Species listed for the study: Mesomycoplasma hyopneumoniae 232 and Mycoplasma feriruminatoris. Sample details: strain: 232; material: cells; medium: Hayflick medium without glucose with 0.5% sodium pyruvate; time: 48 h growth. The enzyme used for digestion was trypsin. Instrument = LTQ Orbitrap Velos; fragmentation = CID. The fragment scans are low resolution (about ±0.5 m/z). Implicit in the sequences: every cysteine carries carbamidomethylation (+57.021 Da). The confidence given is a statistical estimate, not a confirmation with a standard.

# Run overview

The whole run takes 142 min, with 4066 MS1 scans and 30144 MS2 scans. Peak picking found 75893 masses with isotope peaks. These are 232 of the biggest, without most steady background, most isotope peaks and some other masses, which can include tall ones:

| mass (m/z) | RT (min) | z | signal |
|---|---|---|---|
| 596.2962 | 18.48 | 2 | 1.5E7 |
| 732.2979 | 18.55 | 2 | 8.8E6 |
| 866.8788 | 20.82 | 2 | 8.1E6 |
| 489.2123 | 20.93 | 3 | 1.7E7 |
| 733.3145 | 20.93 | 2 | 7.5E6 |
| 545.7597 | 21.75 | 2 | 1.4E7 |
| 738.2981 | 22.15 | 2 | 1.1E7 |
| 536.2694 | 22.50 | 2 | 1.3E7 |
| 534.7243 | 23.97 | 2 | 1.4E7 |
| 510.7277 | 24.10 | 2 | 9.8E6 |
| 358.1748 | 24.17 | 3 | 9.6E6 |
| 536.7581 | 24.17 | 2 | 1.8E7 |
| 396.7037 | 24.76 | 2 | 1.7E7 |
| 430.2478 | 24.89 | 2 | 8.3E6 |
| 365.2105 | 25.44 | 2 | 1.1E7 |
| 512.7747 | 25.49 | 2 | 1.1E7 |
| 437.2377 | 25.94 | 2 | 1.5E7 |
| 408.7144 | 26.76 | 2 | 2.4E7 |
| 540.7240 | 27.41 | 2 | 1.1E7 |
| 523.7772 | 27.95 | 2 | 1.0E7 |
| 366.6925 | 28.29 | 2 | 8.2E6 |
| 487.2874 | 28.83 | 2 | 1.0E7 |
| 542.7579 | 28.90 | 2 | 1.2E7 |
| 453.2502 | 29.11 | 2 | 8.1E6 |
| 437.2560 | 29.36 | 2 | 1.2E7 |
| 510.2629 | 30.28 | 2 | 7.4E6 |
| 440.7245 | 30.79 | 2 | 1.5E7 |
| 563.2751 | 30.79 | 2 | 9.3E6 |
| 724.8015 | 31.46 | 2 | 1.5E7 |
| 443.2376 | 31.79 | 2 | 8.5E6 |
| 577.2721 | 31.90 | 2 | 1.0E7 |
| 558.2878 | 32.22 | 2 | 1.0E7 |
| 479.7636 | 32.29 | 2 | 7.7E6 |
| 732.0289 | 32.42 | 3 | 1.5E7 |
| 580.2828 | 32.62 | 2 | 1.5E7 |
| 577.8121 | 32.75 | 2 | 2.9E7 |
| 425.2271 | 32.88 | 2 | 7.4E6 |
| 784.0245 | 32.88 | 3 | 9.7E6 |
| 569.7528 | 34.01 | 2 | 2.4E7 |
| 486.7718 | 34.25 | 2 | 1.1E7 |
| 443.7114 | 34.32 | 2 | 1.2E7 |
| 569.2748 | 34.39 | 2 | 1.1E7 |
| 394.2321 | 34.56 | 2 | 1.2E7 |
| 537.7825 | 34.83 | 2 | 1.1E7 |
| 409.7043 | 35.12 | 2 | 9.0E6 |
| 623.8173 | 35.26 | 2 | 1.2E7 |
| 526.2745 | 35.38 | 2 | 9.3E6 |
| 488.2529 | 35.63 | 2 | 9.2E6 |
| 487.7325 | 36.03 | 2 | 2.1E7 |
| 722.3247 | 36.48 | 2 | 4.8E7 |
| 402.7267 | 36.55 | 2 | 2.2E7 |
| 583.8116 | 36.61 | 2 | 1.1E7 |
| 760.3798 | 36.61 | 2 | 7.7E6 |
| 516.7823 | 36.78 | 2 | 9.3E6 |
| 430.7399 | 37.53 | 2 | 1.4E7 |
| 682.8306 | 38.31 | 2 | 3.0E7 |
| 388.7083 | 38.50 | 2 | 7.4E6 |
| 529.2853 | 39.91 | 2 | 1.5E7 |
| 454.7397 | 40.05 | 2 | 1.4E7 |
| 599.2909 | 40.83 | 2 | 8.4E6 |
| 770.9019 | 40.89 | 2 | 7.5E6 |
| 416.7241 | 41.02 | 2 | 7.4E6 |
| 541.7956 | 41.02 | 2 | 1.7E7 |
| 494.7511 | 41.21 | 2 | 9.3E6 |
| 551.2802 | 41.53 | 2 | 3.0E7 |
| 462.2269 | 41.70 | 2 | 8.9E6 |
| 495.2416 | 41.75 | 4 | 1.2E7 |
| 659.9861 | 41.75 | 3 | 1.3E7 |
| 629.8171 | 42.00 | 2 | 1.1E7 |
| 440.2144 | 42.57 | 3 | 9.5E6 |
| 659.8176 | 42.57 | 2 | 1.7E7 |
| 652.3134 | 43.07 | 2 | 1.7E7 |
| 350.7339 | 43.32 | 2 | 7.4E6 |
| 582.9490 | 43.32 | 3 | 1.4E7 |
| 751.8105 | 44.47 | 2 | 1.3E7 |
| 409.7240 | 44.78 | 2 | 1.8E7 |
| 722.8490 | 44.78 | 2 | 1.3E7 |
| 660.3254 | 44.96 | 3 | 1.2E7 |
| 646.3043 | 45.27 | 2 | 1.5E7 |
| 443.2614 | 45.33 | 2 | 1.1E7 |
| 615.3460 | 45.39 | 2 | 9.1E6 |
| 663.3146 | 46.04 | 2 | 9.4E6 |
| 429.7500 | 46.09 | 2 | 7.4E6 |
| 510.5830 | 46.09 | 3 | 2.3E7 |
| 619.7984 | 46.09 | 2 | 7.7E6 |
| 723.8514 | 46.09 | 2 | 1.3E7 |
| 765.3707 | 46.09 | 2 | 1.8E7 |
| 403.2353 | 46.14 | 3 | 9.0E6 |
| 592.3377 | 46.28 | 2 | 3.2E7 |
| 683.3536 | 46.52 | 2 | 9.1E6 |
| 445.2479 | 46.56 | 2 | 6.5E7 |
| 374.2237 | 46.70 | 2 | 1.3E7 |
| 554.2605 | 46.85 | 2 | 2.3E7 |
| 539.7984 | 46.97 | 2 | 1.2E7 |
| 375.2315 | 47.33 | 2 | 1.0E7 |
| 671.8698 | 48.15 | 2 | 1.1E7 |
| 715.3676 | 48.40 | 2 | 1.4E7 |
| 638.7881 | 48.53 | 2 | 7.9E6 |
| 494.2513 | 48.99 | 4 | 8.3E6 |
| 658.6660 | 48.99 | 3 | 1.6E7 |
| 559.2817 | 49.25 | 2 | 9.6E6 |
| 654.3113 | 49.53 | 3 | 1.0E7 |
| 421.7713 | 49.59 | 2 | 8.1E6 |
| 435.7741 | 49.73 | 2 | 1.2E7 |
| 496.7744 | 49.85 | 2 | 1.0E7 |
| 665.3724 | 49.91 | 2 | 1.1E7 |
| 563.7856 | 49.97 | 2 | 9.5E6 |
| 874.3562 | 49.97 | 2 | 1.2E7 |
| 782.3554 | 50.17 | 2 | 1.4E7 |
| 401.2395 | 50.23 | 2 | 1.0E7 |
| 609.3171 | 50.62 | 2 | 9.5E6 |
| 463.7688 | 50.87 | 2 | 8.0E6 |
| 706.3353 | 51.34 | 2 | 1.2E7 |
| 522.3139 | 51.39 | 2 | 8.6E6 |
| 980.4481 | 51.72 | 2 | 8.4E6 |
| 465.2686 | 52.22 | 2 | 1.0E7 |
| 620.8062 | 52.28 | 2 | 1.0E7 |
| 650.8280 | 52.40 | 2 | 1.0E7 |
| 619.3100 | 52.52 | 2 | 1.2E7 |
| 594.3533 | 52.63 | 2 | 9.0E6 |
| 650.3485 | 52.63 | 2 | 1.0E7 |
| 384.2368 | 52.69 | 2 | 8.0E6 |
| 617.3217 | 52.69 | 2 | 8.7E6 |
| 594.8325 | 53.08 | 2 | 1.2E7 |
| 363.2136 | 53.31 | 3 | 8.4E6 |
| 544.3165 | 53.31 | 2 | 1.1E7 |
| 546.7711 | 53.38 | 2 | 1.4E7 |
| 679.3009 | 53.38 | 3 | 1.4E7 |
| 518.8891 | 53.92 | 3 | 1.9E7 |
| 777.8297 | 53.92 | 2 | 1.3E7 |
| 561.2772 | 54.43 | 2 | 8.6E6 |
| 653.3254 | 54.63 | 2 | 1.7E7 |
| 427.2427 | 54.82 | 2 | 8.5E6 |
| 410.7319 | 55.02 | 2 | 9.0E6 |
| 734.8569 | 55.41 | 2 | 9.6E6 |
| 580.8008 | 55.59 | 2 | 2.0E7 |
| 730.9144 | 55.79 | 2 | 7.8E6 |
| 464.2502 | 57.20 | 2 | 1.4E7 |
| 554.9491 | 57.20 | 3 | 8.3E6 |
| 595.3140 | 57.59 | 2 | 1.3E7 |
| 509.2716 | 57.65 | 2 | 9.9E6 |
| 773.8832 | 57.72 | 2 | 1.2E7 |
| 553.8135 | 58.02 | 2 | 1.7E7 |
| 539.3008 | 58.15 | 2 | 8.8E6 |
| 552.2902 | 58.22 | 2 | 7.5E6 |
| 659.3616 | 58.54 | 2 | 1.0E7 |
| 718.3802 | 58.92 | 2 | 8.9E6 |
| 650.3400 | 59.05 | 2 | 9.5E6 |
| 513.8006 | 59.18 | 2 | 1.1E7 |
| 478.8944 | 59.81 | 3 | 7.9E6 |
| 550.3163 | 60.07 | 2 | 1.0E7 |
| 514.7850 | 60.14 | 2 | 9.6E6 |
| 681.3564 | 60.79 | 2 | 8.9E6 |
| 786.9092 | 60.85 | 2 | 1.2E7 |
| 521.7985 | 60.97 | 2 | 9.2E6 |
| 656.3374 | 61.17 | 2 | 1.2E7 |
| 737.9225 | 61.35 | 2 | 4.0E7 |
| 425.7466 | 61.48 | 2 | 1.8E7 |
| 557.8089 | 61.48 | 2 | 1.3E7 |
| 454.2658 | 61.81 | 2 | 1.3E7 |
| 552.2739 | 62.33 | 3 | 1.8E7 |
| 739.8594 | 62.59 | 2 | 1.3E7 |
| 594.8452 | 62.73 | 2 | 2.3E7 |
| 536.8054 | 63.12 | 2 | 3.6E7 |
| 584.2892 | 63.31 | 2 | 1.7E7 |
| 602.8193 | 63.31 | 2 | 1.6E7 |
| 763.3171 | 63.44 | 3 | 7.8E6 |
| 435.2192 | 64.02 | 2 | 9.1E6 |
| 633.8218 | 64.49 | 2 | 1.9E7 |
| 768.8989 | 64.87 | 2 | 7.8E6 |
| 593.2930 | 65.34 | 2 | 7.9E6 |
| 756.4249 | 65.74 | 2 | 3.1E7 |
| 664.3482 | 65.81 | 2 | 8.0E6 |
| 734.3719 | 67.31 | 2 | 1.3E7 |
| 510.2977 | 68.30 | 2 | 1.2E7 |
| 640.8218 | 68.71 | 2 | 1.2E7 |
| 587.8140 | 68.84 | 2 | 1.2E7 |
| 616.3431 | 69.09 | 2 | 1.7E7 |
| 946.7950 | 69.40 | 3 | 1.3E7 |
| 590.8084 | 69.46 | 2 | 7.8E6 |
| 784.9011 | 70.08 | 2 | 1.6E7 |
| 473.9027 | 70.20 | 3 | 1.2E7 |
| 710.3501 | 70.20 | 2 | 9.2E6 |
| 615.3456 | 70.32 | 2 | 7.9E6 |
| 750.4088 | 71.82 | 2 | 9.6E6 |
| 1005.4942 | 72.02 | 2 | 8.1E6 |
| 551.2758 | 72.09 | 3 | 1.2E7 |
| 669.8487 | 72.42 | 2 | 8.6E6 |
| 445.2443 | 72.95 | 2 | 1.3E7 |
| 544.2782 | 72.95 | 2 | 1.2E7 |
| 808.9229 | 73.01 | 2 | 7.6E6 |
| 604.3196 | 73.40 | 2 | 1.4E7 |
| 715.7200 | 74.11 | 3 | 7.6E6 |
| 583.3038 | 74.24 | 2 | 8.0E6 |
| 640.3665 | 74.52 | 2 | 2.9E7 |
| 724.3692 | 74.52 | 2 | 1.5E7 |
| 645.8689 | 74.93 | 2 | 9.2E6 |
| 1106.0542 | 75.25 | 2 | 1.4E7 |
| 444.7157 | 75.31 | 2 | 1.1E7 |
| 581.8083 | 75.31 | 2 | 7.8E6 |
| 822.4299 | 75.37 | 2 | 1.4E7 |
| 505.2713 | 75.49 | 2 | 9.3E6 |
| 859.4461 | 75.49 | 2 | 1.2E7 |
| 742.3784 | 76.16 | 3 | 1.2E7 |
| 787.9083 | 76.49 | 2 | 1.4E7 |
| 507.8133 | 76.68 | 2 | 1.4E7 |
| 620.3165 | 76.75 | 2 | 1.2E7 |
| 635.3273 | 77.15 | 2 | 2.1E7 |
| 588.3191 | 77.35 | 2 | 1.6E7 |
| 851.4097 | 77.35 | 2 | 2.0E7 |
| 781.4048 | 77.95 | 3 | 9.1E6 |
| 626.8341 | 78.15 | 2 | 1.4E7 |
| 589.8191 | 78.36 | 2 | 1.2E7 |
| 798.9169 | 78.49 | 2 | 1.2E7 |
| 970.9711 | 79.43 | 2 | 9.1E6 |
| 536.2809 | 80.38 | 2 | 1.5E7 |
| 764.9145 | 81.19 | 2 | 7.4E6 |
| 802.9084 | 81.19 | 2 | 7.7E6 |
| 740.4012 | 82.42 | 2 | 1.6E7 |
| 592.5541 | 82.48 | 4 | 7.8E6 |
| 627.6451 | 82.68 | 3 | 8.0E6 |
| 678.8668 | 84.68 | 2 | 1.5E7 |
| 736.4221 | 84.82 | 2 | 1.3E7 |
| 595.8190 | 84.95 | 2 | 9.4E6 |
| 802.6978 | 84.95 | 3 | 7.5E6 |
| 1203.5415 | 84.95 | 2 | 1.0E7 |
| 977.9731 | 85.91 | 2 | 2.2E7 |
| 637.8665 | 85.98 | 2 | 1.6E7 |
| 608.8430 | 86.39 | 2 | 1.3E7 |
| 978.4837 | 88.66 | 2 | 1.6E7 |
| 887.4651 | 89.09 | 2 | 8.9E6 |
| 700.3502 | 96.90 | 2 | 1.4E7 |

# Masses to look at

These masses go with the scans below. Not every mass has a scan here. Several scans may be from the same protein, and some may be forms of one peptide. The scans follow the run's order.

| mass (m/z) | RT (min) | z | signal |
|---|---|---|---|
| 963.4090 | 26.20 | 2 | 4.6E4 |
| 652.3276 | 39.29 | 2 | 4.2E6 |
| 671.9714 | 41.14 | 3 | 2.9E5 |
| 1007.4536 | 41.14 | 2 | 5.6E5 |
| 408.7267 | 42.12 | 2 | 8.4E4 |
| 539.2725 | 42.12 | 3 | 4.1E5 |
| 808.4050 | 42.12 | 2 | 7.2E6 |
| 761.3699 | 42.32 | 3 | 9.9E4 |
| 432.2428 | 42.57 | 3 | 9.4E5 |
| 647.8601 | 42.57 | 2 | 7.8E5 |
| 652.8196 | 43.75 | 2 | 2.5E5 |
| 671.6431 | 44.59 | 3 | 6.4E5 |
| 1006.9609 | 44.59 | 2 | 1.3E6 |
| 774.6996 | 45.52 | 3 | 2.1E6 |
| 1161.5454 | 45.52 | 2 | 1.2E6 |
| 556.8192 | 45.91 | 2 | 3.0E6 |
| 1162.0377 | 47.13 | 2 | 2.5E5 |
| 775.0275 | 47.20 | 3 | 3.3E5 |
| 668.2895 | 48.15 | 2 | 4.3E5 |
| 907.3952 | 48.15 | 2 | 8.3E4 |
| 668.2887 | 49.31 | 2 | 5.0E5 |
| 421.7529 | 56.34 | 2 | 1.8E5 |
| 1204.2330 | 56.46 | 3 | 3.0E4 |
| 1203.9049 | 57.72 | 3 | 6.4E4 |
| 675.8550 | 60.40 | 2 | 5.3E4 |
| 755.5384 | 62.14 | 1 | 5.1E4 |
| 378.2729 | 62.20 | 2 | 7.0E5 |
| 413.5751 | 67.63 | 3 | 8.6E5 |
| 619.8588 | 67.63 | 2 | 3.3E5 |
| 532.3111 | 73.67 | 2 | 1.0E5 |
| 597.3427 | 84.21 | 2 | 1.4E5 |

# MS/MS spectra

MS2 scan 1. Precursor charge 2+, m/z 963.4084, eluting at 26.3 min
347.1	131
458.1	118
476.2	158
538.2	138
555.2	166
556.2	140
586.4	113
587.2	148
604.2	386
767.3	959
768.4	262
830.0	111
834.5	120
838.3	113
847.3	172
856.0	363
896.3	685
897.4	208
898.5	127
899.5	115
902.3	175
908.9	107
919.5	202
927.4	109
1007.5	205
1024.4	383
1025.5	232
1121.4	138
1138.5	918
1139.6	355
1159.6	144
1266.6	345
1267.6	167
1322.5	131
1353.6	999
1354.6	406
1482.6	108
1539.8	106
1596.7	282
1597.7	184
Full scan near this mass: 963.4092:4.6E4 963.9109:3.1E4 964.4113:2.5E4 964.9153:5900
Interpreted peaks:
mz,ion
1353.6,y_11
767.3,y_6
1138.5,y_9
896.3,y_7
1354.6,y_11 13C
604.2,y_5
1024.4,y_8
856.0,y_15++
1139.6,y_9 13C
1266.6,y_10
1596.7,y_14
768.4,y_6 13C
1025.5,y_8 13C
897.4,y_7 13C
1597.7,y_14 13C
902.3,b_9
1267.6,y_10 13C
555.2,b_6-H2O
476.2,y_4
587.2,y_5-NH3
1159.6,b_11
1121.4,y_9-NH3
347.1,y_3
1322.5,b_12
458.1,y_4-H2O
586.4,y_5-H2O
1482.6,y_12
1539.8,y_13
Suggested sequence: SQNGGESQNQEYQEAEK (0.99)
Protein: Large ribosomal subunit protein uL22 (rplV, Q601K9, Mesomycoplasma hyopneumoniae)

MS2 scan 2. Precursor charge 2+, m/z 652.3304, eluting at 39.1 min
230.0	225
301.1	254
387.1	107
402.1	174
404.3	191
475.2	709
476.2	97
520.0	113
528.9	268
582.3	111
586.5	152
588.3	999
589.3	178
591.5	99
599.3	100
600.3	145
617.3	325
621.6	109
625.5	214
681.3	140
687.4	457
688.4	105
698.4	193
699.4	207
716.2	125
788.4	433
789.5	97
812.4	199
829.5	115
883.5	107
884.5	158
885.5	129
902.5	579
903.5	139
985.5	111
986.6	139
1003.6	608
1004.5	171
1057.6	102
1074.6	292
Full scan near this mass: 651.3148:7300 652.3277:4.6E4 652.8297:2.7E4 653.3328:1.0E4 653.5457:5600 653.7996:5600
Interpreted peaks:
mz,ion
588.3,y_5
475.2,y_4
1003.6,y_9
902.5,y_8
687.4,y_6
788.4,y_7
617.3,b_6
1074.6,y_10
301.1,b_3
230.0,b_2
699.4,b_7-NH3
812.4,b_8-NH3
698.4,b_7-H2O
404.3,y_3
589.3,y_5 13C
402.1,b_4
1004.5,y_9 13C
884.5,y_8-H2O
586.5,y_11-H2O++
600.3,b_6-NH3
986.6,y_9-NH3
903.5,y_8 13C
716.2,b_7
829.5,b_8
985.5,y_9-H2O
387.1,y_3-NH3
883.5,b_9-NH3
688.4,y_6 13C
1057.6,y_10-NH3
599.3,b_6-H2O
789.5,y_7 13C
476.2,y_4 13C
Suggested sequence: NDATNTVLAQEK (0.99)
Protein: Large ribosomal subunit protein uL22 (rplV, Q601K9, Mesomycoplasma hyopneumoniae)

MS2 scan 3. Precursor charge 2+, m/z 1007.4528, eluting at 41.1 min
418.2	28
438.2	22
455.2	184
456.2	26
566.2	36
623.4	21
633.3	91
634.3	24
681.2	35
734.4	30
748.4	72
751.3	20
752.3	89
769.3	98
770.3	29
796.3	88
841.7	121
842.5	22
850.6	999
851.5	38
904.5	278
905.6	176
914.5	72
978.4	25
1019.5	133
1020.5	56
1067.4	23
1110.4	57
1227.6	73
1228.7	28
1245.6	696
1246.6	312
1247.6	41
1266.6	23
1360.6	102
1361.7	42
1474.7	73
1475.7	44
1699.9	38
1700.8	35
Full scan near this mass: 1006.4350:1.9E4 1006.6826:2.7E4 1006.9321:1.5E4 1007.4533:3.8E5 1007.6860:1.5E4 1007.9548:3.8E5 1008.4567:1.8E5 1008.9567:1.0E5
Interpreted peaks:
mz,ion
850.6,y_16++
1245.6,y_12
1246.6,y_12 13C
904.5,y_9
905.6,y_9 13C
1019.5,y_10
1360.6,y_13
769.3,b_7
633.3,y_6
752.3,b_7-NH3
1227.6,y_12-H2O
1474.7,y_14
748.4,y_7
914.5,y_17++
1110.4,b_10
1020.5,y_10 13C
1475.7,y_14 13C
1361.7,y_13 13C
1699.9,y_16
1700.8,y_16 13C
770.3,b_7 13C
418.2,y_4
1228.7,y_12-H2O 13C
978.4,b_9-NH3
634.3,y_6 13C
1266.6,b_12
623.4,y_12++
751.3,b_7-H2O
Suggested sequence: GEQPQNDPEN[Deamidated]GVDSQLSAK (0.98)
Protein: Large ribosomal subunit protein uL22 (rplV, Q601K9, Mesomycoplasma hyopneumoniae)

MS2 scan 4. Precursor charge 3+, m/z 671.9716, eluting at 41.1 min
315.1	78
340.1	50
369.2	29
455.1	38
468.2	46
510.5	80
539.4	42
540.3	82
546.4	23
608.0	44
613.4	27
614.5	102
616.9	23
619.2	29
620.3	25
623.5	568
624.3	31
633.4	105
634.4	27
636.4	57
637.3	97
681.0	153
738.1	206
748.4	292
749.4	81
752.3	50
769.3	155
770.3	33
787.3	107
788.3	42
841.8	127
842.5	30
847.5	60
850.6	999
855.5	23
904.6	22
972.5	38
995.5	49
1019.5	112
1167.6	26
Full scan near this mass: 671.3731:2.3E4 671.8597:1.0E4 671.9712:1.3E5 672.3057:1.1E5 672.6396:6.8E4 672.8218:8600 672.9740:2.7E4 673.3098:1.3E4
Same neutral mass as scan 3, in a different charge state and at about the same time. The peaks in common include that scan's b_7, y_6, y_7, y_9, y_10, y_12++ and y_16++.
Interpreted peaks:
mz,ion
850.6,y_16++
623.5,y_12++
748.4,y_7
738.1,y_14++
769.3,b_7
681.0,y_13++
1019.5,y_10
633.4,y_6
614.5,y_12-H2O++
637.3,b_6-NH3
540.3,b_5
749.4,y_7 13C
510.5,y_10++
315.1,b_3
847.5,y_8
636.4,b_6-H2O
752.3,b_7-NH3
995.5,b_9
770.3,b_7 13C
634.4,y_6 13C
1167.6,b_11
546.4,y_5
855.5,b_16++
904.6,y_9
Suggested sequence: GEQPQNDPEN[Deamidated]GVDSQLSAK (0.98)
Protein: Large ribosomal subunit protein uL22 (rplV, Q601K9, Mesomycoplasma hyopneumoniae)

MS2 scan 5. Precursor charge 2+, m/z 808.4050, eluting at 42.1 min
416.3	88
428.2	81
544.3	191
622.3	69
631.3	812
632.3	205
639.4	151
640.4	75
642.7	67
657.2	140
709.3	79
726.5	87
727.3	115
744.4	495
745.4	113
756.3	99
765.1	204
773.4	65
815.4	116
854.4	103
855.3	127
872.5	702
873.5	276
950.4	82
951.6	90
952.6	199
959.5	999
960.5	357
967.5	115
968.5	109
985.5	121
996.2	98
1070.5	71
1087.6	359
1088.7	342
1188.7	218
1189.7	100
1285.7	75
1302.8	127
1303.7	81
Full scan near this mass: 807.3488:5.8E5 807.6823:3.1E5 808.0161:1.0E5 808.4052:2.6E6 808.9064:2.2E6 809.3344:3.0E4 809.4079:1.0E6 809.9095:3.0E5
Interpreted peaks:
mz,ion
959.5,y_9
631.3,y_5
872.5,y_8
744.4,y_6 or b_7
1087.6,y_10
960.5,y_9 13C
873.5,y_8 13C
1188.7,y_11
632.3,y_5 13C
765.1,y_14++
544.3,y_4
639.4,b_6-H2O
657.2,b_6
1302.8,y_12
855.3,b_9-NH3
985.5,b_10
815.4,y_7
727.3,b_7-NH3
967.5,b_10-H2O
854.4,y_8-H2O or b_9-H2O
1189.7,y_11 13C
416.3,y_3
428.2,b_4
1303.7,y_12 13C
1285.7,y_12-NH3
1070.5,y_10-NH3
642.7,y_12-H2O++
773.4,a_8
Suggested sequence: SPENTQSGALSQQIR (0.99)
Protein: Large ribosomal subunit protein uL22 (rplV, Q601K9, Mesomycoplasma hyopneumoniae)

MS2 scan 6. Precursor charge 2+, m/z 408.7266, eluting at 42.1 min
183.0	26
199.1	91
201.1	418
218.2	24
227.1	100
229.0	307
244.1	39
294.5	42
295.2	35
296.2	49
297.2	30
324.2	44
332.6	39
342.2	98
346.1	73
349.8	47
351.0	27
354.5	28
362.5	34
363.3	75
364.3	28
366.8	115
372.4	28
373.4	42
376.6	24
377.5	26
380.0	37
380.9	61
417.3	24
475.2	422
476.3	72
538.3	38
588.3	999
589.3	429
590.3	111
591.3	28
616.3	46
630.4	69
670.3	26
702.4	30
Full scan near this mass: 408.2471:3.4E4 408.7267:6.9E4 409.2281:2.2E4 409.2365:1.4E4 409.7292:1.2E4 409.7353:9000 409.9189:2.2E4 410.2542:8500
Interpreted peaks:
mz,ion
588.3,y_5
589.3,y_5 13C
475.2,y_4
201.1,a_2
229.0,b_2
342.2,b_3
346.1,y_3
476.3,y_4 13C
324.2,b_3-H2O
670.3,b_6
218.2,y_2
Suggested sequence: DLLEQAK (0.99)
Protein: Ribosomal RNA small subunit methyltransferase E (rsmE, O50188, Mesomycoplasma hyopneumoniae)

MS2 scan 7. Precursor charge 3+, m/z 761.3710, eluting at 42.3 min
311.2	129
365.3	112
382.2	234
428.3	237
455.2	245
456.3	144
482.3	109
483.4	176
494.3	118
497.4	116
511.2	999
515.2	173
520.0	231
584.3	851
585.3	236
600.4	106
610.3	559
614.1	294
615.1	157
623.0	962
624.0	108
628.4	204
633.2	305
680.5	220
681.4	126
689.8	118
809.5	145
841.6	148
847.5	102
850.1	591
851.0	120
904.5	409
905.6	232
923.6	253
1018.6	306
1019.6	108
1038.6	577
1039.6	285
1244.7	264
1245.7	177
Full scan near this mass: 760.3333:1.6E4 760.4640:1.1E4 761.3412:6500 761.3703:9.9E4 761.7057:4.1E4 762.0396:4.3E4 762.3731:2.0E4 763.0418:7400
Compared with scan 4, this peptide measures about 268.20 Da heavier. The peaks in common include that scan's y_8, y_9, y_12++ and y_16++.
Interpreted peaks:
mz,ion
623.0,y_12++
584.3,b_5
850.1,y_16++
1038.6,b_9
904.5,y_9
1018.6,y_10
633.2,b_11++ or y_6
1039.6,b_9 13C
1244.7,y_12
923.6,b_8
428.3,a_4
585.3,b_5 13C
905.6,y_9 13C
520.0,b_9++
680.5,y_13++
1245.7,y_12 13C
809.5,b_7
689.8,b_12++
1019.6,y_10 13C
847.5,y_8
Suggested sequence: IRGEQPQNDPENGVDSQLSAK (0.99)
Protein: Large ribosomal subunit protein uL22 (rplV, Q601K9, Mesomycoplasma hyopneumoniae)

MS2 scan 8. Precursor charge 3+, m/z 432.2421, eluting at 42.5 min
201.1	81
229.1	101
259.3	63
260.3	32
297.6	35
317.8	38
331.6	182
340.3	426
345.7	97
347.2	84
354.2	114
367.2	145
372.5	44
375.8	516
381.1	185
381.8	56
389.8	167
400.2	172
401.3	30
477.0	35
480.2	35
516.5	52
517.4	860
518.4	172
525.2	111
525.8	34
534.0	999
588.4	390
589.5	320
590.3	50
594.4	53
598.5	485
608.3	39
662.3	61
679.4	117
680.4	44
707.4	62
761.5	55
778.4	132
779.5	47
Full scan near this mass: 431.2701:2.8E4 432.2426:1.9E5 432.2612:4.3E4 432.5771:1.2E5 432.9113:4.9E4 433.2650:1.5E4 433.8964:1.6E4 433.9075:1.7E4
Interpreted peaks:
mz,ion
534.0,y_10++
517.4,y_5
598.5,y_11++
588.4,y_6
400.2,y_4-H2O
389.8,b_7++
778.4,b_7
354.2,b_6++
229.1,b_2
347.2,y_3
201.1,a_2
259.3,y_5++
707.4,b_6
594.4,b_5
779.5,b_7 13C
297.6,b_5++
480.2,b_4
477.0,y_9++
Suggested sequence: VENHNLAVASLK (0.99)
Protein: Large ribosomal subunit protein uL22 (rplV, Q601K9, Mesomycoplasma hyopneumoniae)

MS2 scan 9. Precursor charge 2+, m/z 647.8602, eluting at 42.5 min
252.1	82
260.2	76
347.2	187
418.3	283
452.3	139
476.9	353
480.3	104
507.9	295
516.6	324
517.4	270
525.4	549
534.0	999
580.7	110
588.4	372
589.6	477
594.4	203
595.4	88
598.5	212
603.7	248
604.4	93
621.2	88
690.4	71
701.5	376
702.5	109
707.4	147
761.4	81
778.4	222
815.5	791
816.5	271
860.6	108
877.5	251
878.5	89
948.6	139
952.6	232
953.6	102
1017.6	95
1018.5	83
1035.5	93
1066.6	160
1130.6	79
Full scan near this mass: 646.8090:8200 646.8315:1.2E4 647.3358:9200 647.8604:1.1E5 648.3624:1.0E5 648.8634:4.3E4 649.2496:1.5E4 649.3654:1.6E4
Same neutral mass as scan 8, at another charge and at about the same time. Shared peaks include that scan's b_6, b_7, y_3, y_5, y_6, y_9++, y_10++ and y_11++.
Interpreted peaks:
mz,ion
534.0,y_10++
815.5,y_8
589.6,y_11-H2O++
701.5,y_7
588.4,y_6
476.9,y_9++
418.3,y_4
816.5,y_8 13C
517.4,y_5
877.5,b_8
952.6,y_9
778.4,b_7
598.5,y_11++
594.4,b_5
347.2,y_3
1066.6,y_10
707.4,b_6
452.3,a_4
948.6,b_9
702.5,y_7 13C
480.3,b_4
953.6,y_9 13C
1017.6,b_10-H2O
1035.5,b_10
878.5,b_8 13C
595.4,b_5 13C
761.4,b_7-NH3
1130.6,b_11-H2O
260.2,y_2
690.4,b_6-NH3
Suggested sequence: VENHNLAVASLK (0.99)
Protein: Large ribosomal subunit protein uL22 (rplV, Q601K9, Mesomycoplasma hyopneumoniae)

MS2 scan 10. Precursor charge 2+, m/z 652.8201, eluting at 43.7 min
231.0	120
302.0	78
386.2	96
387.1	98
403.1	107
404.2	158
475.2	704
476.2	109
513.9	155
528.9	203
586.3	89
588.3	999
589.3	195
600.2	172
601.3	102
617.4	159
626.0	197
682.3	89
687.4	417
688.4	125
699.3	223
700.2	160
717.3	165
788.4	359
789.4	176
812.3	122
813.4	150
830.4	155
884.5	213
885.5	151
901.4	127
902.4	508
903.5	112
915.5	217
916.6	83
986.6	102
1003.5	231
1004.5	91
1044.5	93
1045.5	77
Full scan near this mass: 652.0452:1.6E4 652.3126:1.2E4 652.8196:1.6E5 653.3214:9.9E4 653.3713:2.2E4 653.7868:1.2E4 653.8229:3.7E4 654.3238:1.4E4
Against scan 2, this peptide measures about 0.98 Da heavier. The peaks in common include scan 2's y_3, y_4, y_5, y_6, y_7, y_8 and y_9.
Interpreted peaks:
mz,ion
588.3,y_5
475.2,y_4
902.4,y_8
687.4,y_6
788.4,y_7
1003.5,y_9
699.3,b_7-H2O
884.5,y_8-H2O or b_9-NH3
589.3,y_5 13C
789.4,y_7 13C
600.2,b_6-H2O
717.3,b_7
404.2,y_3
830.4,b_8
813.4,b_8-NH3
901.4,b_9
688.4,y_6 13C
231.0,b_2
903.5,y_8 13C
476.2,y_4 13C
403.1,b_4
387.1,y_3-NH3
386.2,y_3-H2O or b_4-NH3
1004.5,y_9 13C
302.0,b_3
Suggested sequence: N[Deamidated]DATNTVLAQEK (0.98)
Protein: Large ribosomal subunit protein uL22 (rplV, Q601K9, Mesomycoplasma hyopneumoniae)

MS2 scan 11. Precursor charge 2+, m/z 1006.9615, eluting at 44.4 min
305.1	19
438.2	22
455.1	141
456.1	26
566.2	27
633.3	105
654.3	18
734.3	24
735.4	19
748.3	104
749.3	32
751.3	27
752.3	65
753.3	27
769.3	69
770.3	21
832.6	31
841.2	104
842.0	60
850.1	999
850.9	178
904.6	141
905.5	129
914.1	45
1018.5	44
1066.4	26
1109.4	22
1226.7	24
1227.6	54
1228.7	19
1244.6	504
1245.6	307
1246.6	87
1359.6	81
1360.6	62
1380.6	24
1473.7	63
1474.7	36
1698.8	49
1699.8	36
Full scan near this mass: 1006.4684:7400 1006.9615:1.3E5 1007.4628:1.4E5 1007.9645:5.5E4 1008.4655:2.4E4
Relative to scan 3, the neutral mass is about 0.98 Da lighter. Shared peaks include that scan's b_7, y_6, y_7, y_9, y_16++ and y_17++.
Interpreted peaks:
mz,ion
850.1,y_16++
1244.6,y_12
1245.6,y_12 13C
904.6,y_9
633.3,y_6
748.3,y_7
1359.6,y_13
769.3,b_7
752.3,b_7-NH3
1473.7,y_14
1360.6,y_13 13C
1227.6,y_12-NH3
1698.8,y_16
914.1,y_17++
1018.5,y_10
1699.8,y_16 13C
1474.7,y_14 13C
749.3,y_7 13C
751.3,b_7-H2O
753.3,b_7-NH3 13C
1226.7,y_12-H2O
1380.6,b_13
1109.4,b_10
770.3,b_7 13C
305.1,y_3
1228.7,y_12-NH3 13C
654.3,b_6
Suggested sequence: GEQPQNDPENGVDSQLSAK (0.99)
Protein: Large ribosomal subunit protein uL22 (rplV, Q601K9, Mesomycoplasma hyopneumoniae)

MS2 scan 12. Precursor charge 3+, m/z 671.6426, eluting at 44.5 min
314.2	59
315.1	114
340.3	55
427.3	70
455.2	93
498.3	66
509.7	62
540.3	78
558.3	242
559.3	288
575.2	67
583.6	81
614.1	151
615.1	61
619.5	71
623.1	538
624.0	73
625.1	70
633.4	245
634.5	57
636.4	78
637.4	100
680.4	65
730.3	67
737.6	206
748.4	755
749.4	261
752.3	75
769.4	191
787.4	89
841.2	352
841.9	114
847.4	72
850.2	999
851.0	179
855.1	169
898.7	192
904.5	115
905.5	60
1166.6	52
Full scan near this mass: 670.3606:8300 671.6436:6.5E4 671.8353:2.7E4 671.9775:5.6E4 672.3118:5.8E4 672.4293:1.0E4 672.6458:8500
Same neutral mass as scan 11, at another charge and at about the same time. Shared peaks include that scan's b_7, y_6, y_7, y_9 and y_16++.
Interpreted peaks:
mz,ion
850.2,y_16++
748.4,y_7
623.1,y_12++
841.2,y_16-H2O++
749.4,y_7 13C
633.4,y_6
737.6,y_14++
898.7,b_17++
769.4,b_7
855.1,b_16++
614.1,y_12-H2O++
904.5,y_9
315.1,b_3
583.6,b_11++
540.3,b_5
636.4,b_6-H2O
752.3,b_7-NH3
847.4,y_8
730.3,y_7-H2O
498.3,b_9++
680.4,y_13++
509.7,y_10++
905.5,y_9 13C
634.5,y_6 13C
1166.6,b_11
Suggested sequence: GEQPQNDPENGVDSQLSAK (0.99)
Protein: Large ribosomal subunit protein uL22 (rplV, Q601K9, Mesomycoplasma hyopneumoniae)

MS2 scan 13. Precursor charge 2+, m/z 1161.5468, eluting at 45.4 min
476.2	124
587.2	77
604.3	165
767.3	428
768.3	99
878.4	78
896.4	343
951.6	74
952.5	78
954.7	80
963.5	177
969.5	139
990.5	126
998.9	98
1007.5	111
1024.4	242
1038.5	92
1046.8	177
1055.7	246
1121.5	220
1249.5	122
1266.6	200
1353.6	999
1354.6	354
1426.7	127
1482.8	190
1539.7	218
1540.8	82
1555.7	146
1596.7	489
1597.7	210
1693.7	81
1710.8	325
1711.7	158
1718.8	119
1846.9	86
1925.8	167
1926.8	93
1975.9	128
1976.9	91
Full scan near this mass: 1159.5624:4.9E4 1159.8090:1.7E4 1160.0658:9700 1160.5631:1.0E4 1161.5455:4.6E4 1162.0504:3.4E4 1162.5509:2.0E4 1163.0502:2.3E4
Relative to scan 1, this peptide measures about 396.28 Da heavier. Shared peaks include scan 1's y_6, y_7, y_8, y_10, y_11, y_12, y_13 and y_14. Moved by the same mass: that scan's b_11 to 1555.7 (b_15 here), b_12 to 1718.8 (b_16 here).
Interpreted peaks:
mz,ion
1353.6,y_11
1596.7,y_14
767.3,y_6
1354.6,y_11 13C
896.4,y_7
1710.8,y_15
1055.7,y_19++
1024.4,y_8
1121.5,y_9-NH3
1539.7,y_13
1597.7,y_14 13C
1266.6,y_10
1482.8,y_12
963.5,y_17++
1925.8,y_17
604.3,y_5
1711.7,y_15 13C
1555.7,b_15
969.5,b_10
1975.9,b_18
1426.7,b_14
476.2,y_4
1249.5,y_10-NH3
1718.8,b_16
1007.5,y_8-NH3
768.3,y_6 13C
998.9,y_18++
1926.8,y_17 13C
1038.5,b_11-H2O
1976.9,b_18 13C
1846.9,b_17
1540.8,y_13 13C
1693.7,y_15-NH3
954.7,y_17-H2O++
878.4,y_7-H2O
952.5,b_10-NH3
587.2,y_5-NH3
951.6,b_10-H2O
Suggested sequence: VILASQNGGESQNQEYQEAEK (0.99)
Protein: Large ribosomal subunit protein uL22 (rplV, Q601K9, Mesomycoplasma hyopneumoniae)

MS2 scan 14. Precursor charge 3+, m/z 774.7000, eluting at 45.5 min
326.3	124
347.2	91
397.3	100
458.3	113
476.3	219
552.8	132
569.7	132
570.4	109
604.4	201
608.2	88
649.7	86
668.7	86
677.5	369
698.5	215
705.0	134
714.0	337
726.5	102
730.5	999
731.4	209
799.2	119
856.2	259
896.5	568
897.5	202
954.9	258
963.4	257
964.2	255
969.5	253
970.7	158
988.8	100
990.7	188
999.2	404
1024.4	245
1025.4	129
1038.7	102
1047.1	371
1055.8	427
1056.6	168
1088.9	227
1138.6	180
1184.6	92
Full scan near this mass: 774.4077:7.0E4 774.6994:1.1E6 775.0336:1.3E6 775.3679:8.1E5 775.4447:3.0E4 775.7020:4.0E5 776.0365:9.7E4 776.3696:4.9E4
The same neutral mass as scan 13, at another charge and at about the same time. Recurring here: that scan's b_10, y_4, y_5, y_7, y_8, y_17++, y_18++ and y_19++.
Interpreted peaks:
mz,ion
896.5,y_7
1055.8,y_19++
999.2,y_18++
677.5,y_11++
714.0,b_14++
856.2,y_15++
963.4,y_17++
969.5,b_10
1024.4,y_8
476.3,y_4
698.5,a_7
897.5,y_7 13C
604.4,y_5
1138.6,y_9
1056.6,b_11
970.7,b_10 13C
705.0,b_14-H2O++
1025.4,y_8 13C
326.3,b_3
799.2,y_14++
458.3,y_4-H2O
726.5,b_7
397.3,b_4
988.8,b_18++
1184.6,b_12
347.2,y_3
649.7,b_13++
Suggested sequence: VILASQNGGESQNQEYQEAEK (0.99)
Protein: Large ribosomal subunit protein uL22 (rplV, Q601K9, Mesomycoplasma hyopneumoniae)

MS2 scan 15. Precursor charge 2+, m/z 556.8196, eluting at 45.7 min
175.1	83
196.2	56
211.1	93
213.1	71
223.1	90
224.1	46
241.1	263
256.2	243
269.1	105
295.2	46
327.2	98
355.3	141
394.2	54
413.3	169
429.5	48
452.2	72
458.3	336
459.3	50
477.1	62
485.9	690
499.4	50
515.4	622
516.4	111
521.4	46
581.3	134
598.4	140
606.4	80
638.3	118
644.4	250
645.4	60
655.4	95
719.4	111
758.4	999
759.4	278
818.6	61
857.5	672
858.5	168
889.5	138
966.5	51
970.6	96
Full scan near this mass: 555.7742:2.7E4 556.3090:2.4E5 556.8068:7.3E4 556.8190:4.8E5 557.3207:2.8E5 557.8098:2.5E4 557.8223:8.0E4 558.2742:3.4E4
Interpreted peaks:
mz,ion
758.4,y_7
485.9,y_9++
857.5,y_8
515.4,y_5
458.3,y_4
759.4,y_7 13C
644.4,y_6
256.2,b_3
858.5,y_8 13C
355.3,b_4
598.4,b_6
581.3,b_6-NH3
638.3,b_7-NH3
516.4,y_5 13C
327.2,a_4
970.6,y_9
655.4,b_7
452.2,b_5-NH3
645.4,y_6 13C
966.5,b_10
459.3,y_4 13C
429.5,y_8++
521.4,y_10++
Suggested sequence: AAIVNEGPTLK (0.99)
Protein: Large ribosomal subunit protein uL22 (rplV, Q601K9, Mesomycoplasma hyopneumoniae)

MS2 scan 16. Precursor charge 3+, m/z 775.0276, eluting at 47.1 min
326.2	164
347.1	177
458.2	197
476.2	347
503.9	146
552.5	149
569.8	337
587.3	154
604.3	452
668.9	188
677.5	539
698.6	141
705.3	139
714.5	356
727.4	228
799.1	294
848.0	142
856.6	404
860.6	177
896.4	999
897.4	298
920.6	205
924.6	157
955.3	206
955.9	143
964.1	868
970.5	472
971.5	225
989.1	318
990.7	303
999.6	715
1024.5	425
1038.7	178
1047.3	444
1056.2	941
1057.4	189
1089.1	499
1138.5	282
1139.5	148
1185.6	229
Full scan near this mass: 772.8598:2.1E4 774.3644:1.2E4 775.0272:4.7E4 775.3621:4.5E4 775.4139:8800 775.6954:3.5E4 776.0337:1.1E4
Relative to scan 13, this peptide measures about 0.98 Da heavier. Recurring here: that scan's y_4, y_5 and y_7.
Interpreted peaks:
mz,ion
896.4,y_7
1056.2,y_19++
964.1,y_17++
999.6,y_18++
677.5,y_11++
1089.1,b_20++
970.5,b_10
604.3,y_5
1024.5,y_8 or b_19++
856.6,y_15++
714.5,b_14++
476.2,y_4
569.8,y_9++
989.1,b_18++
897.4,y_7 13C
799.1,y_14++
1138.5,y_9
1185.6,b_12
727.4,b_7
971.5,b_10 13C
920.6,y_16++
458.2,y_4-H2O
347.1,y_3
860.6,b_16++
326.2,b_3
924.6,b_17++
587.3,y_5-NH3
1139.5,y_9 13C
705.3,b_14-H2O++
Suggested sequence: VILASQN[Deamidated]GGESQNQEYQEAEK (0.95)
Protein: Large ribosomal subunit protein uL22 (rplV, Q601K9, Mesomycoplasma hyopneumoniae)

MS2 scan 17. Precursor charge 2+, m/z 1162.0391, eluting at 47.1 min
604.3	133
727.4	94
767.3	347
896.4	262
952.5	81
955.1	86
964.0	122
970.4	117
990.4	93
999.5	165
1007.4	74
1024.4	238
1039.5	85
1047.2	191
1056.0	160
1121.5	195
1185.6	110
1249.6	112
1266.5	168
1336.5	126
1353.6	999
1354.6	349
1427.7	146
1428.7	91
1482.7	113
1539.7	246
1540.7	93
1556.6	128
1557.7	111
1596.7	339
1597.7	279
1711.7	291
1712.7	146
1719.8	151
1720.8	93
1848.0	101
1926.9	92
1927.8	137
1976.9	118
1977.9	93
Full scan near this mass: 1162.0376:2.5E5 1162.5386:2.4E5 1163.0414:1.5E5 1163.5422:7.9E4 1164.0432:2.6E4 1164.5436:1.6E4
Same neutral mass as scan 16, in a different charge state and at about the same time. Recurring here: that scan's b_7, b_10, b_12, y_5, y_7, y_17++, y_18++ and y_19++.
Interpreted peaks:
mz,ion
1353.6,y_11
1354.6,y_11 13C
767.3,y_6
1596.7,y_14
1711.7,y_15
1597.7,y_14 13C
896.4,y_7
1539.7,y_13
1024.4,y_8
1266.5,y_10
999.5,y_18++
1056.0,y_19++
1719.8,b_16
1427.7,b_14
1712.7,y_15 13C
1927.8,y_17 13C
604.3,y_5
1556.6,b_15
1336.5,y_11-NH3
964.0,y_17++
1976.9,b_18
970.4,b_10
1482.7,y_12
1249.6,y_10-NH3
1557.7,b_15 13C
1185.6,b_12
727.4,b_7
1720.8,b_16 13C
1540.7,y_13 13C
1977.9,b_18 13C
990.4,y_18-H2O++
1926.9,y_17
1428.7,b_14 13C
955.1,y_17-H2O++
1039.5,b_11-H2O
952.5,b_10-H2O
1007.4,y_8-NH3
Suggested sequence: VILASQN[Deamidated]GGESQNQEYQEAEK (0.98)
Protein: Large ribosomal subunit protein uL22 (rplV, Q601K9, Mesomycoplasma hyopneumoniae)

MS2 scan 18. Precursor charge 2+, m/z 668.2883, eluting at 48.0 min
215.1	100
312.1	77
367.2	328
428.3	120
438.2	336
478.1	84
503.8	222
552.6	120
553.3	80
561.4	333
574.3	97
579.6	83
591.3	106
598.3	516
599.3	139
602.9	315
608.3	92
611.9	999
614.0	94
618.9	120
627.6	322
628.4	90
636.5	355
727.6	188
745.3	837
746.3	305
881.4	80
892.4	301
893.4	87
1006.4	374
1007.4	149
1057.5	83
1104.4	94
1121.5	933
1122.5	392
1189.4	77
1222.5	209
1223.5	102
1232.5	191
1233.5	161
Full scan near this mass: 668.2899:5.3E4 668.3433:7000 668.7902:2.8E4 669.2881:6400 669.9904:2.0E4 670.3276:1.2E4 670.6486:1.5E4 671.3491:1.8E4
Interpreted peaks:
mz,ion
611.9,y_10++
1121.5,y_9
745.3,y_6
598.3,y_5
1122.5,y_9 13C
1006.4,y_8
438.2,y_4
561.4,y_9++
367.2,y_3
746.3,y_6 13C
892.4,y_7
503.8,y_8++
1222.5,y_10
1007.4,y_8 13C
599.3,y_5 13C
591.3,b_5
1223.5,y_10 13C
215.1,b_2
574.3,b_5-NH3
1104.4,y_9-NH3
893.4,y_7 13C
881.4,b_7-NH3
312.1,b_3-H2O
1189.4,b_10
Suggested sequence: ITDNM[Oxidation]FCAGYK (0.99)

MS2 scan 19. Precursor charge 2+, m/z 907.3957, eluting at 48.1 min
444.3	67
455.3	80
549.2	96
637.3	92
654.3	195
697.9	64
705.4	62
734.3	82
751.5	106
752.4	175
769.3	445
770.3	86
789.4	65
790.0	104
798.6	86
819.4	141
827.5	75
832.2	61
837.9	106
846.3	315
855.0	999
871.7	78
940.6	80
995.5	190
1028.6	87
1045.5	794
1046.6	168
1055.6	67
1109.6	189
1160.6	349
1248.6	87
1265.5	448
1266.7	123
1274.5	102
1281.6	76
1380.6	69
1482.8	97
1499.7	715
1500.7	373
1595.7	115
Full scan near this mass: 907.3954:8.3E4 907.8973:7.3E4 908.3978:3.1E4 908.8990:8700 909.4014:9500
Against scan 12, this peptide measures about 199.13 Da lighter. Recurring here: scan 12's b_7. Shifted by that mass: that scan's y_7 to 549.2 (y_5 here), y_9 to 705.4 (y_7 here).
Interpreted peaks:
mz,ion
1045.5,y_10
1499.7,y_14
1265.5,b_12
769.3,b_7
1500.7,y_14 13C
1160.6,y_11
654.3,b_6
995.5,b_9
1109.6,b_10
752.4,b_7-NH3
1046.6,y_10 13C
819.4,y_8
1266.7,b_12 13C
1595.7,b_15
751.5,b_7-H2O
1274.5,y_12
549.2,y_5
637.3,b_6-NH3
1248.6,b_12-NH3
1028.6,y_10-NH3
770.3,b_7 13C
1380.6,b_13
705.4,y_7
Suggested sequence: GEQPQNDPENGVDSQLS (0.99)
Protein: Large ribosomal subunit protein uL22 (rplV, Q601K9, Mesomycoplasma hyopneumoniae)

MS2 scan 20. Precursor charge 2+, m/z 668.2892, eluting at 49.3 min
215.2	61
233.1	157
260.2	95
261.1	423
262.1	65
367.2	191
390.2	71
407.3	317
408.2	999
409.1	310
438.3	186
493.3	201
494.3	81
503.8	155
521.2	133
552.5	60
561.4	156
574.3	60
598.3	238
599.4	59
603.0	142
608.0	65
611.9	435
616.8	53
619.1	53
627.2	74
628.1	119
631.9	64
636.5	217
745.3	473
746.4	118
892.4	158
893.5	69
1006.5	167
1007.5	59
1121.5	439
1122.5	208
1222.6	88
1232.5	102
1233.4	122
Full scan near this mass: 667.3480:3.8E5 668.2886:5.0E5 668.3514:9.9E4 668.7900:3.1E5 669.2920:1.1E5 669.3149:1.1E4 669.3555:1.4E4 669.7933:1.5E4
Same precursor as scan 18. Shared peaks include scan 18's y_6, y_7, y_8, y_8++, y_9, y_9++, y_10 and y_10++.
Interpreted peaks:
mz,ion
745.3,y_6
1121.5,y_9
611.9,y_10++
598.3,y_5
1122.5,y_9 13C
367.2,y_3
438.3,y_4
1006.5,y_8
892.4,y_7
561.4,y_9++
503.8,y_8++
603.0,y_10-H2O++
746.4,y_6 13C
1222.6,y_10
893.5,y_7 13C
215.2,b_2
574.3,b_5-NH3
599.4,y_5 13C
1007.5,y_8 13C
Suggested sequence: ITDNM[Oxidation]FCAGYK (0.99)

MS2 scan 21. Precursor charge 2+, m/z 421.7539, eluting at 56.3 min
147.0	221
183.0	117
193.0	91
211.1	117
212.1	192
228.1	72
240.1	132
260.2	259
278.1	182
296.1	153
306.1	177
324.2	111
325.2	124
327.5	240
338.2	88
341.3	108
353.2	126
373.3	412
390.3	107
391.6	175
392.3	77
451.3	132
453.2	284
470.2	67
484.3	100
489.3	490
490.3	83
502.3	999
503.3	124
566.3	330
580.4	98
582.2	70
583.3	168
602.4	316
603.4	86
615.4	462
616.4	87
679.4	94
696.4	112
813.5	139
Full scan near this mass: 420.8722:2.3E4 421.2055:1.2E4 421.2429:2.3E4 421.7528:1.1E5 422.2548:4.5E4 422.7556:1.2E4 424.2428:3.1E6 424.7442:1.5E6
Interpreted peaks: no assignments
Suggested sequence: no reliable match

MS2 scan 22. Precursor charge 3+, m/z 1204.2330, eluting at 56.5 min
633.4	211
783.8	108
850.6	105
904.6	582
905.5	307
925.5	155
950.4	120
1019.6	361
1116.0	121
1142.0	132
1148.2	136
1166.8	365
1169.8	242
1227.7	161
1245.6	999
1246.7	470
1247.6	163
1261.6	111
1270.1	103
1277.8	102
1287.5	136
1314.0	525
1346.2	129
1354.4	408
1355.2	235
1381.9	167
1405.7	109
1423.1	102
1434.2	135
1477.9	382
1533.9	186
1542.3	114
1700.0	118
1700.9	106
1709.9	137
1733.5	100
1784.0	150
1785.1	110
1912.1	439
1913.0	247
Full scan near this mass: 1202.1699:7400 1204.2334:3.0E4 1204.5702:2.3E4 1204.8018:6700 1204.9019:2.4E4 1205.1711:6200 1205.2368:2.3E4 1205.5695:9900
Compared with scan 4, the neutral mass is about 1596.78 Da heavier. Recurring here: that scan's y_6, y_9, y_10 and y_16++. Moved by the same mass: scan 4's b_3 to 1912.1 (b_18 here).
Interpreted peaks:
mz,ion
1245.6,y_12
904.6,y_9
1314.0,y_24++
1246.7,y_12 13C
1912.1,b_18
1354.4,b_25++
1477.9,y_28++
1019.6,y_10
905.5,y_9 13C
1913.0,b_18 13C
633.4,y_6
1227.7,y_12-H2O
1784.0,b_17
1434.2,y_27++
1142.0,y_21++
1700.0,y_16
1785.1,b_17 13C
1405.7,y_26++
1700.9,y_16 13C
850.6,y_16++
1270.1,y_23++
Suggested sequence: SPENTQSGALSQQIRGEQPQNDPEN[Deamidated]GVDSQLSAK (0.85)
Protein: Large ribosomal subunit protein uL22 (rplV, Q601K9, Mesomycoplasma hyopneumoniae)

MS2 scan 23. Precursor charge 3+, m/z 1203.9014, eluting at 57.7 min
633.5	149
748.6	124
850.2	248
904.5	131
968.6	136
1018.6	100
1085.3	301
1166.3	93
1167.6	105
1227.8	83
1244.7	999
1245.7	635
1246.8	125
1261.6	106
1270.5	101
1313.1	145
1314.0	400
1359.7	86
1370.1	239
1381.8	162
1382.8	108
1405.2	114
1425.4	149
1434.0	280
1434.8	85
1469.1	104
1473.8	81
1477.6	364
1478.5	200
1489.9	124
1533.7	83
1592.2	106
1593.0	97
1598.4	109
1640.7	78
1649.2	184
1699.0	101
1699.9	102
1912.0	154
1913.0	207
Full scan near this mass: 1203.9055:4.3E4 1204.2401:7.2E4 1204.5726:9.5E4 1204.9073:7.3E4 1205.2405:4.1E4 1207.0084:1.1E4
Against scan 22, this peptide measures about 0.99 Da lighter. Recurring here: scan 22's b_18, y_6, y_9, y_16++, y_26++, y_27++ and y_28++.
Interpreted peaks:
mz,ion
1244.7,y_12
1245.7,y_12 13C
1477.6,y_28++
1085.3,y_20++
1434.0,y_27++
850.2,y_16++
1370.1,y_25++
1913.0,b_18 13C
1649.2,y_31++
1912.0,b_18
633.5,y_6
1313.1,y_24++
968.6,b_10-NH3
904.5,y_9
748.6,y_7
1405.2,y_26++
1592.2,y_30++
1699.9,y_16 13C
1699.0,y_16
1018.6,y_10
1359.7,y_13
1473.8,y_14
1640.7,y_31-NH3++
Suggested sequence: SPENTQSGALSQQIRGEQPQNDPENGVDSQLSAK (0.99)
Protein: Large ribosomal subunit protein uL22 (rplV, Q601K9, Mesomycoplasma hyopneumoniae)

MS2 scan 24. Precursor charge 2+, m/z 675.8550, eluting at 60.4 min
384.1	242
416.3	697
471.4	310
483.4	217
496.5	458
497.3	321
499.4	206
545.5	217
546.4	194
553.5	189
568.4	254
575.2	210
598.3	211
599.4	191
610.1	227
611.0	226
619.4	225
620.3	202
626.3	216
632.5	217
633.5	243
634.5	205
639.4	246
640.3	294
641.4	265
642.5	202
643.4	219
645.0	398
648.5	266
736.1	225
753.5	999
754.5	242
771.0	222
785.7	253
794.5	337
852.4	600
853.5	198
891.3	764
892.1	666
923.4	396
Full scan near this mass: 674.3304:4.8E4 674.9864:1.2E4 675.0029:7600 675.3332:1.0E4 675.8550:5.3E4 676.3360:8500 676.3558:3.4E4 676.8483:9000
Interpreted peaks:
mz,ion
753.5,y_7
852.4,y_8
923.4,y_9
497.3,y_4
568.4,y_5
754.5,y_7 13C
384.1,y_3
619.4,y_12++
598.3,b_6
499.4,b_5
853.5,y_8 13C
Suggested sequence: LINSAVANAINNH (0.90)
Protein: Large ribosomal subunit protein uL22 (rplV, Q601K9, Mesomycoplasma hyopneumoniae)

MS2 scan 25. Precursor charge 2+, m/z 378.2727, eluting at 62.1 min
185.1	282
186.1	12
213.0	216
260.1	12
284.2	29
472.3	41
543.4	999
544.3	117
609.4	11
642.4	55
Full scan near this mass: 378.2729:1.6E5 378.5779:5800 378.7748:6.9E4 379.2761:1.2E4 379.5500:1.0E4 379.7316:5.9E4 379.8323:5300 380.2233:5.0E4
Interpreted peaks:
mz,ion
543.4,y_5
185.1,a_2
213.0,b_2
544.3,y_5 13C
642.4,y_6
472.3,y_4
284.2,b_3
260.1,y_2
609.4,b_6
Suggested sequence: LVAVLLK (0.99)
Protein: Large ribosomal subunit protein uL22 (rplV, Q601K9, Mesomycoplasma hyopneumoniae)

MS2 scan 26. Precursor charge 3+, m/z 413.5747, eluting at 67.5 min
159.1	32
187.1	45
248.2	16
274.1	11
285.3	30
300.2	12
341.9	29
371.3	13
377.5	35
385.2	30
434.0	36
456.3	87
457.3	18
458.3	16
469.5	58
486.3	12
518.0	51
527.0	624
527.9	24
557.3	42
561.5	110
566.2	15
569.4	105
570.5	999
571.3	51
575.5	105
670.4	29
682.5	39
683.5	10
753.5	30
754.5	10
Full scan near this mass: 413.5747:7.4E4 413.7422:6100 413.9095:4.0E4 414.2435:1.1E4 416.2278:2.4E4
Interpreted peaks:
mz,ion
570.5,y_11++
527.0,y_10++
561.5,y_11-H2O++
569.4,y_5
456.3,y_4
469.5,y_9++
518.0,y_10-H2O++
187.1,b_2
557.3,b_6
682.5,y_6
434.0,y_8++
377.5,y_7++
159.1,a_2
753.5,y_7
285.3,y_5++
385.2,y_3
670.4,b_7
341.9,y_6++
457.3,y_4 13C
248.2,y_2
486.3,b_5
683.5,y_6 13C
754.5,y_7 13C
Suggested sequence: VSDALAILAHTK (0.99)
Protein: Large ribosomal subunit protein uL22 (rplV, Q601K9, Mesomycoplasma hyopneumoniae)

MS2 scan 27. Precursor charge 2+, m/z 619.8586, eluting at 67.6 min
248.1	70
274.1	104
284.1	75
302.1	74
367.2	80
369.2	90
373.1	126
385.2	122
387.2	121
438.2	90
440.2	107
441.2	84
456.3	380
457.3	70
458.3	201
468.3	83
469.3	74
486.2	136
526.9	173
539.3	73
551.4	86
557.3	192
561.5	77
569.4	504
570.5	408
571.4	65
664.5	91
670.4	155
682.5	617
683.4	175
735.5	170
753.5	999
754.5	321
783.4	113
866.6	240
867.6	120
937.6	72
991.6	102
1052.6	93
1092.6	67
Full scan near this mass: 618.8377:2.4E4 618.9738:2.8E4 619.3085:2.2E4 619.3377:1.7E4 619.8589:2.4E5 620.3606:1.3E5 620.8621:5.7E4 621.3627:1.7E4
Same neutral mass as scan 26, at another charge and at about the same time. Recurring here: scan 26's b_7, y_2, y_3, y_4, y_5, y_6, y_7 and y_10++.
Interpreted peaks:
mz,ion
753.5,y_7
682.5,y_6
569.4,y_5
456.3,y_4
754.5,y_7 13C
866.6,y_8
458.3,a_5
557.3,b_6
683.4,y_6 13C
526.9,y_10++
735.5,y_7-H2O
670.4,b_7
486.2,b_5
373.1,b_4
385.2,y_3
867.6,y_8 13C
783.4,b_8
274.1,a_3
991.6,b_10
1052.6,y_10
664.5,y_6-H2O
438.2,y_4-H2O
551.4,y_5-H2O
468.3,b_5-H2O
367.2,y_3-H2O
561.5,y_11-H2O++
284.1,b_3-H2O
302.1,b_3
539.3,b_6-H2O
937.6,y_9
248.1,y_2
457.3,y_4 13C
1092.6,b_11
Suggested sequence: VSDALAILAHTK (0.99)
Protein: Large ribosomal subunit protein uL22 (rplV, Q601K9, Mesomycoplasma hyopneumoniae)

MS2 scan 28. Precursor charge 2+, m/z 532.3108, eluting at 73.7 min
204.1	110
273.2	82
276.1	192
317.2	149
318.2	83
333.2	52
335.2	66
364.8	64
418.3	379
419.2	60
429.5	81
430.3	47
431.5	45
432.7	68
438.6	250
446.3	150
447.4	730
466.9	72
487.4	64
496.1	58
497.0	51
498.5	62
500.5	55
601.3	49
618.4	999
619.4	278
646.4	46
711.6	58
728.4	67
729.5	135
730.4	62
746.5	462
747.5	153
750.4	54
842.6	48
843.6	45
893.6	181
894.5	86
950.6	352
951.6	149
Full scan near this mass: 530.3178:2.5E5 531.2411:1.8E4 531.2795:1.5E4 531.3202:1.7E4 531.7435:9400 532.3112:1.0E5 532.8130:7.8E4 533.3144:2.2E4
Interpreted peaks:
mz,ion
618.4,y_6
447.4,y_8++
746.5,y_7
418.3,y_4
950.6,y_9
619.4,y_6 13C
893.6,y_8
747.5,b_7
446.3,b_4
317.2,y_3
951.6,y_9 13C
729.5,y_7-NH3 or b_7-H2O
204.1,y_2
894.5,y_8 13C
318.2,b_3
728.4,y_7-H2O
419.2,y_4 13C
601.3,y_6-NH3
842.6,b_8-H2O
646.4,b_6
Suggested sequence: LGFQSITLGK (0.99)
Protein: Ribosomal RNA small subunit methyltransferase E (rsmE, O50188, Mesomycoplasma hyopneumoniae)

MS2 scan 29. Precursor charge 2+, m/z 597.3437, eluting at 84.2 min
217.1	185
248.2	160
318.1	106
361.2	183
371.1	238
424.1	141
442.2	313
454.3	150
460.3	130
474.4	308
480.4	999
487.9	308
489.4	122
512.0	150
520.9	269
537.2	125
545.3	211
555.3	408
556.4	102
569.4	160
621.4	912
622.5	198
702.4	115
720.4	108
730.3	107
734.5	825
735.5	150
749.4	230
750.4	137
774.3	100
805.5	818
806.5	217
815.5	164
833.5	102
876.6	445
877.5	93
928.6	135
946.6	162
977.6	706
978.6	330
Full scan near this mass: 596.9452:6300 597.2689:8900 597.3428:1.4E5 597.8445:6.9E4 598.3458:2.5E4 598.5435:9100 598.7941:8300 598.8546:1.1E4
Interpreted peaks:
mz,ion
621.4,y_5
734.5,y_6
805.5,y_7
977.6,y_9
876.6,y_8
555.3,b_6-H2O
978.6,y_9 13C
442.2,b_5-H2O
474.4,y_4
371.1,b_4-H2O
806.5,y_7 13C
622.5,y_5 13C
217.1,b_2
361.2,y_3
815.5,b_8-H2O
946.6,b_9
248.2,y_2
735.5,y_6 13C
928.6,b_9-H2O
460.3,b_5
489.4,y_9++
702.4,b_7-H2O
720.4,b_7
318.1,b_3
556.4,b_6-H2O 13C
833.5,b_8
877.5,y_8 13C
Suggested sequence: SETAAIFLLTK (0.99)
Protein: Ribosomal RNA small subunit methyltransferase E (rsmE, O50188, Mesomycoplasma hyopneumoniae)

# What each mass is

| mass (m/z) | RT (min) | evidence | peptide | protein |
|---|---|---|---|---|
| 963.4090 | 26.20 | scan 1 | SQNGGESQNQEYQEAEK | rplV |
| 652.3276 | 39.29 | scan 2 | NDATNTVLAQEK | rplV |
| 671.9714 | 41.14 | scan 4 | GEQPQNDPEN[Deamidated]GVDSQLSAK | rplV |
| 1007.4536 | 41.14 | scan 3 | GEQPQNDPEN[Deamidated]GVDSQLSAK | rplV |
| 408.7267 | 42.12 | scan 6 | DLLEQAK | rsmE |
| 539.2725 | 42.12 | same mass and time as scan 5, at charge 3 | SPENTQSGALSQQIR | rplV |
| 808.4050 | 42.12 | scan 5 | SPENTQSGALSQQIR | rplV |
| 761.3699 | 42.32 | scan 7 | IRGEQPQNDPENGVDSQLSAK | rplV |
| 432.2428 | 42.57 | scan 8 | VENHNLAVASLK | rplV |
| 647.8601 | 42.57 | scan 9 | VENHNLAVASLK | rplV |
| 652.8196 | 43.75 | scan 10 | N[Deamidated]DATNTVLAQEK | rplV |
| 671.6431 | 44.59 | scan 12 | GEQPQNDPENGVDSQLSAK | rplV |
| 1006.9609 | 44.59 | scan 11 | GEQPQNDPENGVDSQLSAK | rplV |
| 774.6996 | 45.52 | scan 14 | VILASQNGGESQNQEYQEAEK | rplV |
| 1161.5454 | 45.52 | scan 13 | VILASQNGGESQNQEYQEAEK | rplV |
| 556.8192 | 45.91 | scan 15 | AAIVNEGPTLK | rplV |
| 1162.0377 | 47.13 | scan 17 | VILASQN[Deamidated]GGESQNQEYQEAEK | rplV |
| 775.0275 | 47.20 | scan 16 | VILASQN[Deamidated]GGESQNQEYQEAEK | rplV |
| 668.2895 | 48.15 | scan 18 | ITDNM[Oxidation]FCAGYK | - |
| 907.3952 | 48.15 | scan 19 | GEQPQNDPENGVDSQLS | rplV |
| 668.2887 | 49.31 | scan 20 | ITDNM[Oxidation]FCAGYK | - |
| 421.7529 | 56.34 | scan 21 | unknown | - |
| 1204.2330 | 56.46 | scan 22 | SPENTQSGALSQQIRGEQPQNDPEN[Deamidated]GVDSQLSAK | rplV |
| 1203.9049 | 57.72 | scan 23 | SPENTQSGALSQQIRGEQPQNDPENGVDSQLSAK | rplV |
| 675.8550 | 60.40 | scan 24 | LINSAVANAINNH | rplV |
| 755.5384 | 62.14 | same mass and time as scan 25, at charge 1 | LVAVLLK | rplV |
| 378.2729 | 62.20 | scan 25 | LVAVLLK | rplV |
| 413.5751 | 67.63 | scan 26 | VSDALAILAHTK | rplV |
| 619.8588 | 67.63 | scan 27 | VSDALAILAHTK | rplV |
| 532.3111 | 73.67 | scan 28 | LGFQSITLGK | rsmE |
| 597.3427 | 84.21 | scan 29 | SETAAIFLLTK | rsmE |

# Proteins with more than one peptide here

- Scans 1, 2, 3, 4, 5, 7, 8, 9, 10, 11, 12, 13, 14, 15, 16, 17, 19, 22, 23, 24, 25, 26 and 27: 13 peptides of Large ribosomal subunit protein uL22 (rplV, Q601K9, Mesomycoplasma hyopneumoniae). These scans cover residues 3-14, 25-31, 35-46, 56-68, 79-89, 111-131, 137-170 and 189-200 of its 203 residues.
- Scans 6, 28 and 29: 3 peptides of Ribosomal RNA small subunit methyltransferase E (rsmE, O50188, Mesomycoplasma hyopneumoniae). These scans cover residues 147-153, 199-208 and 213-223 of its 227 residues.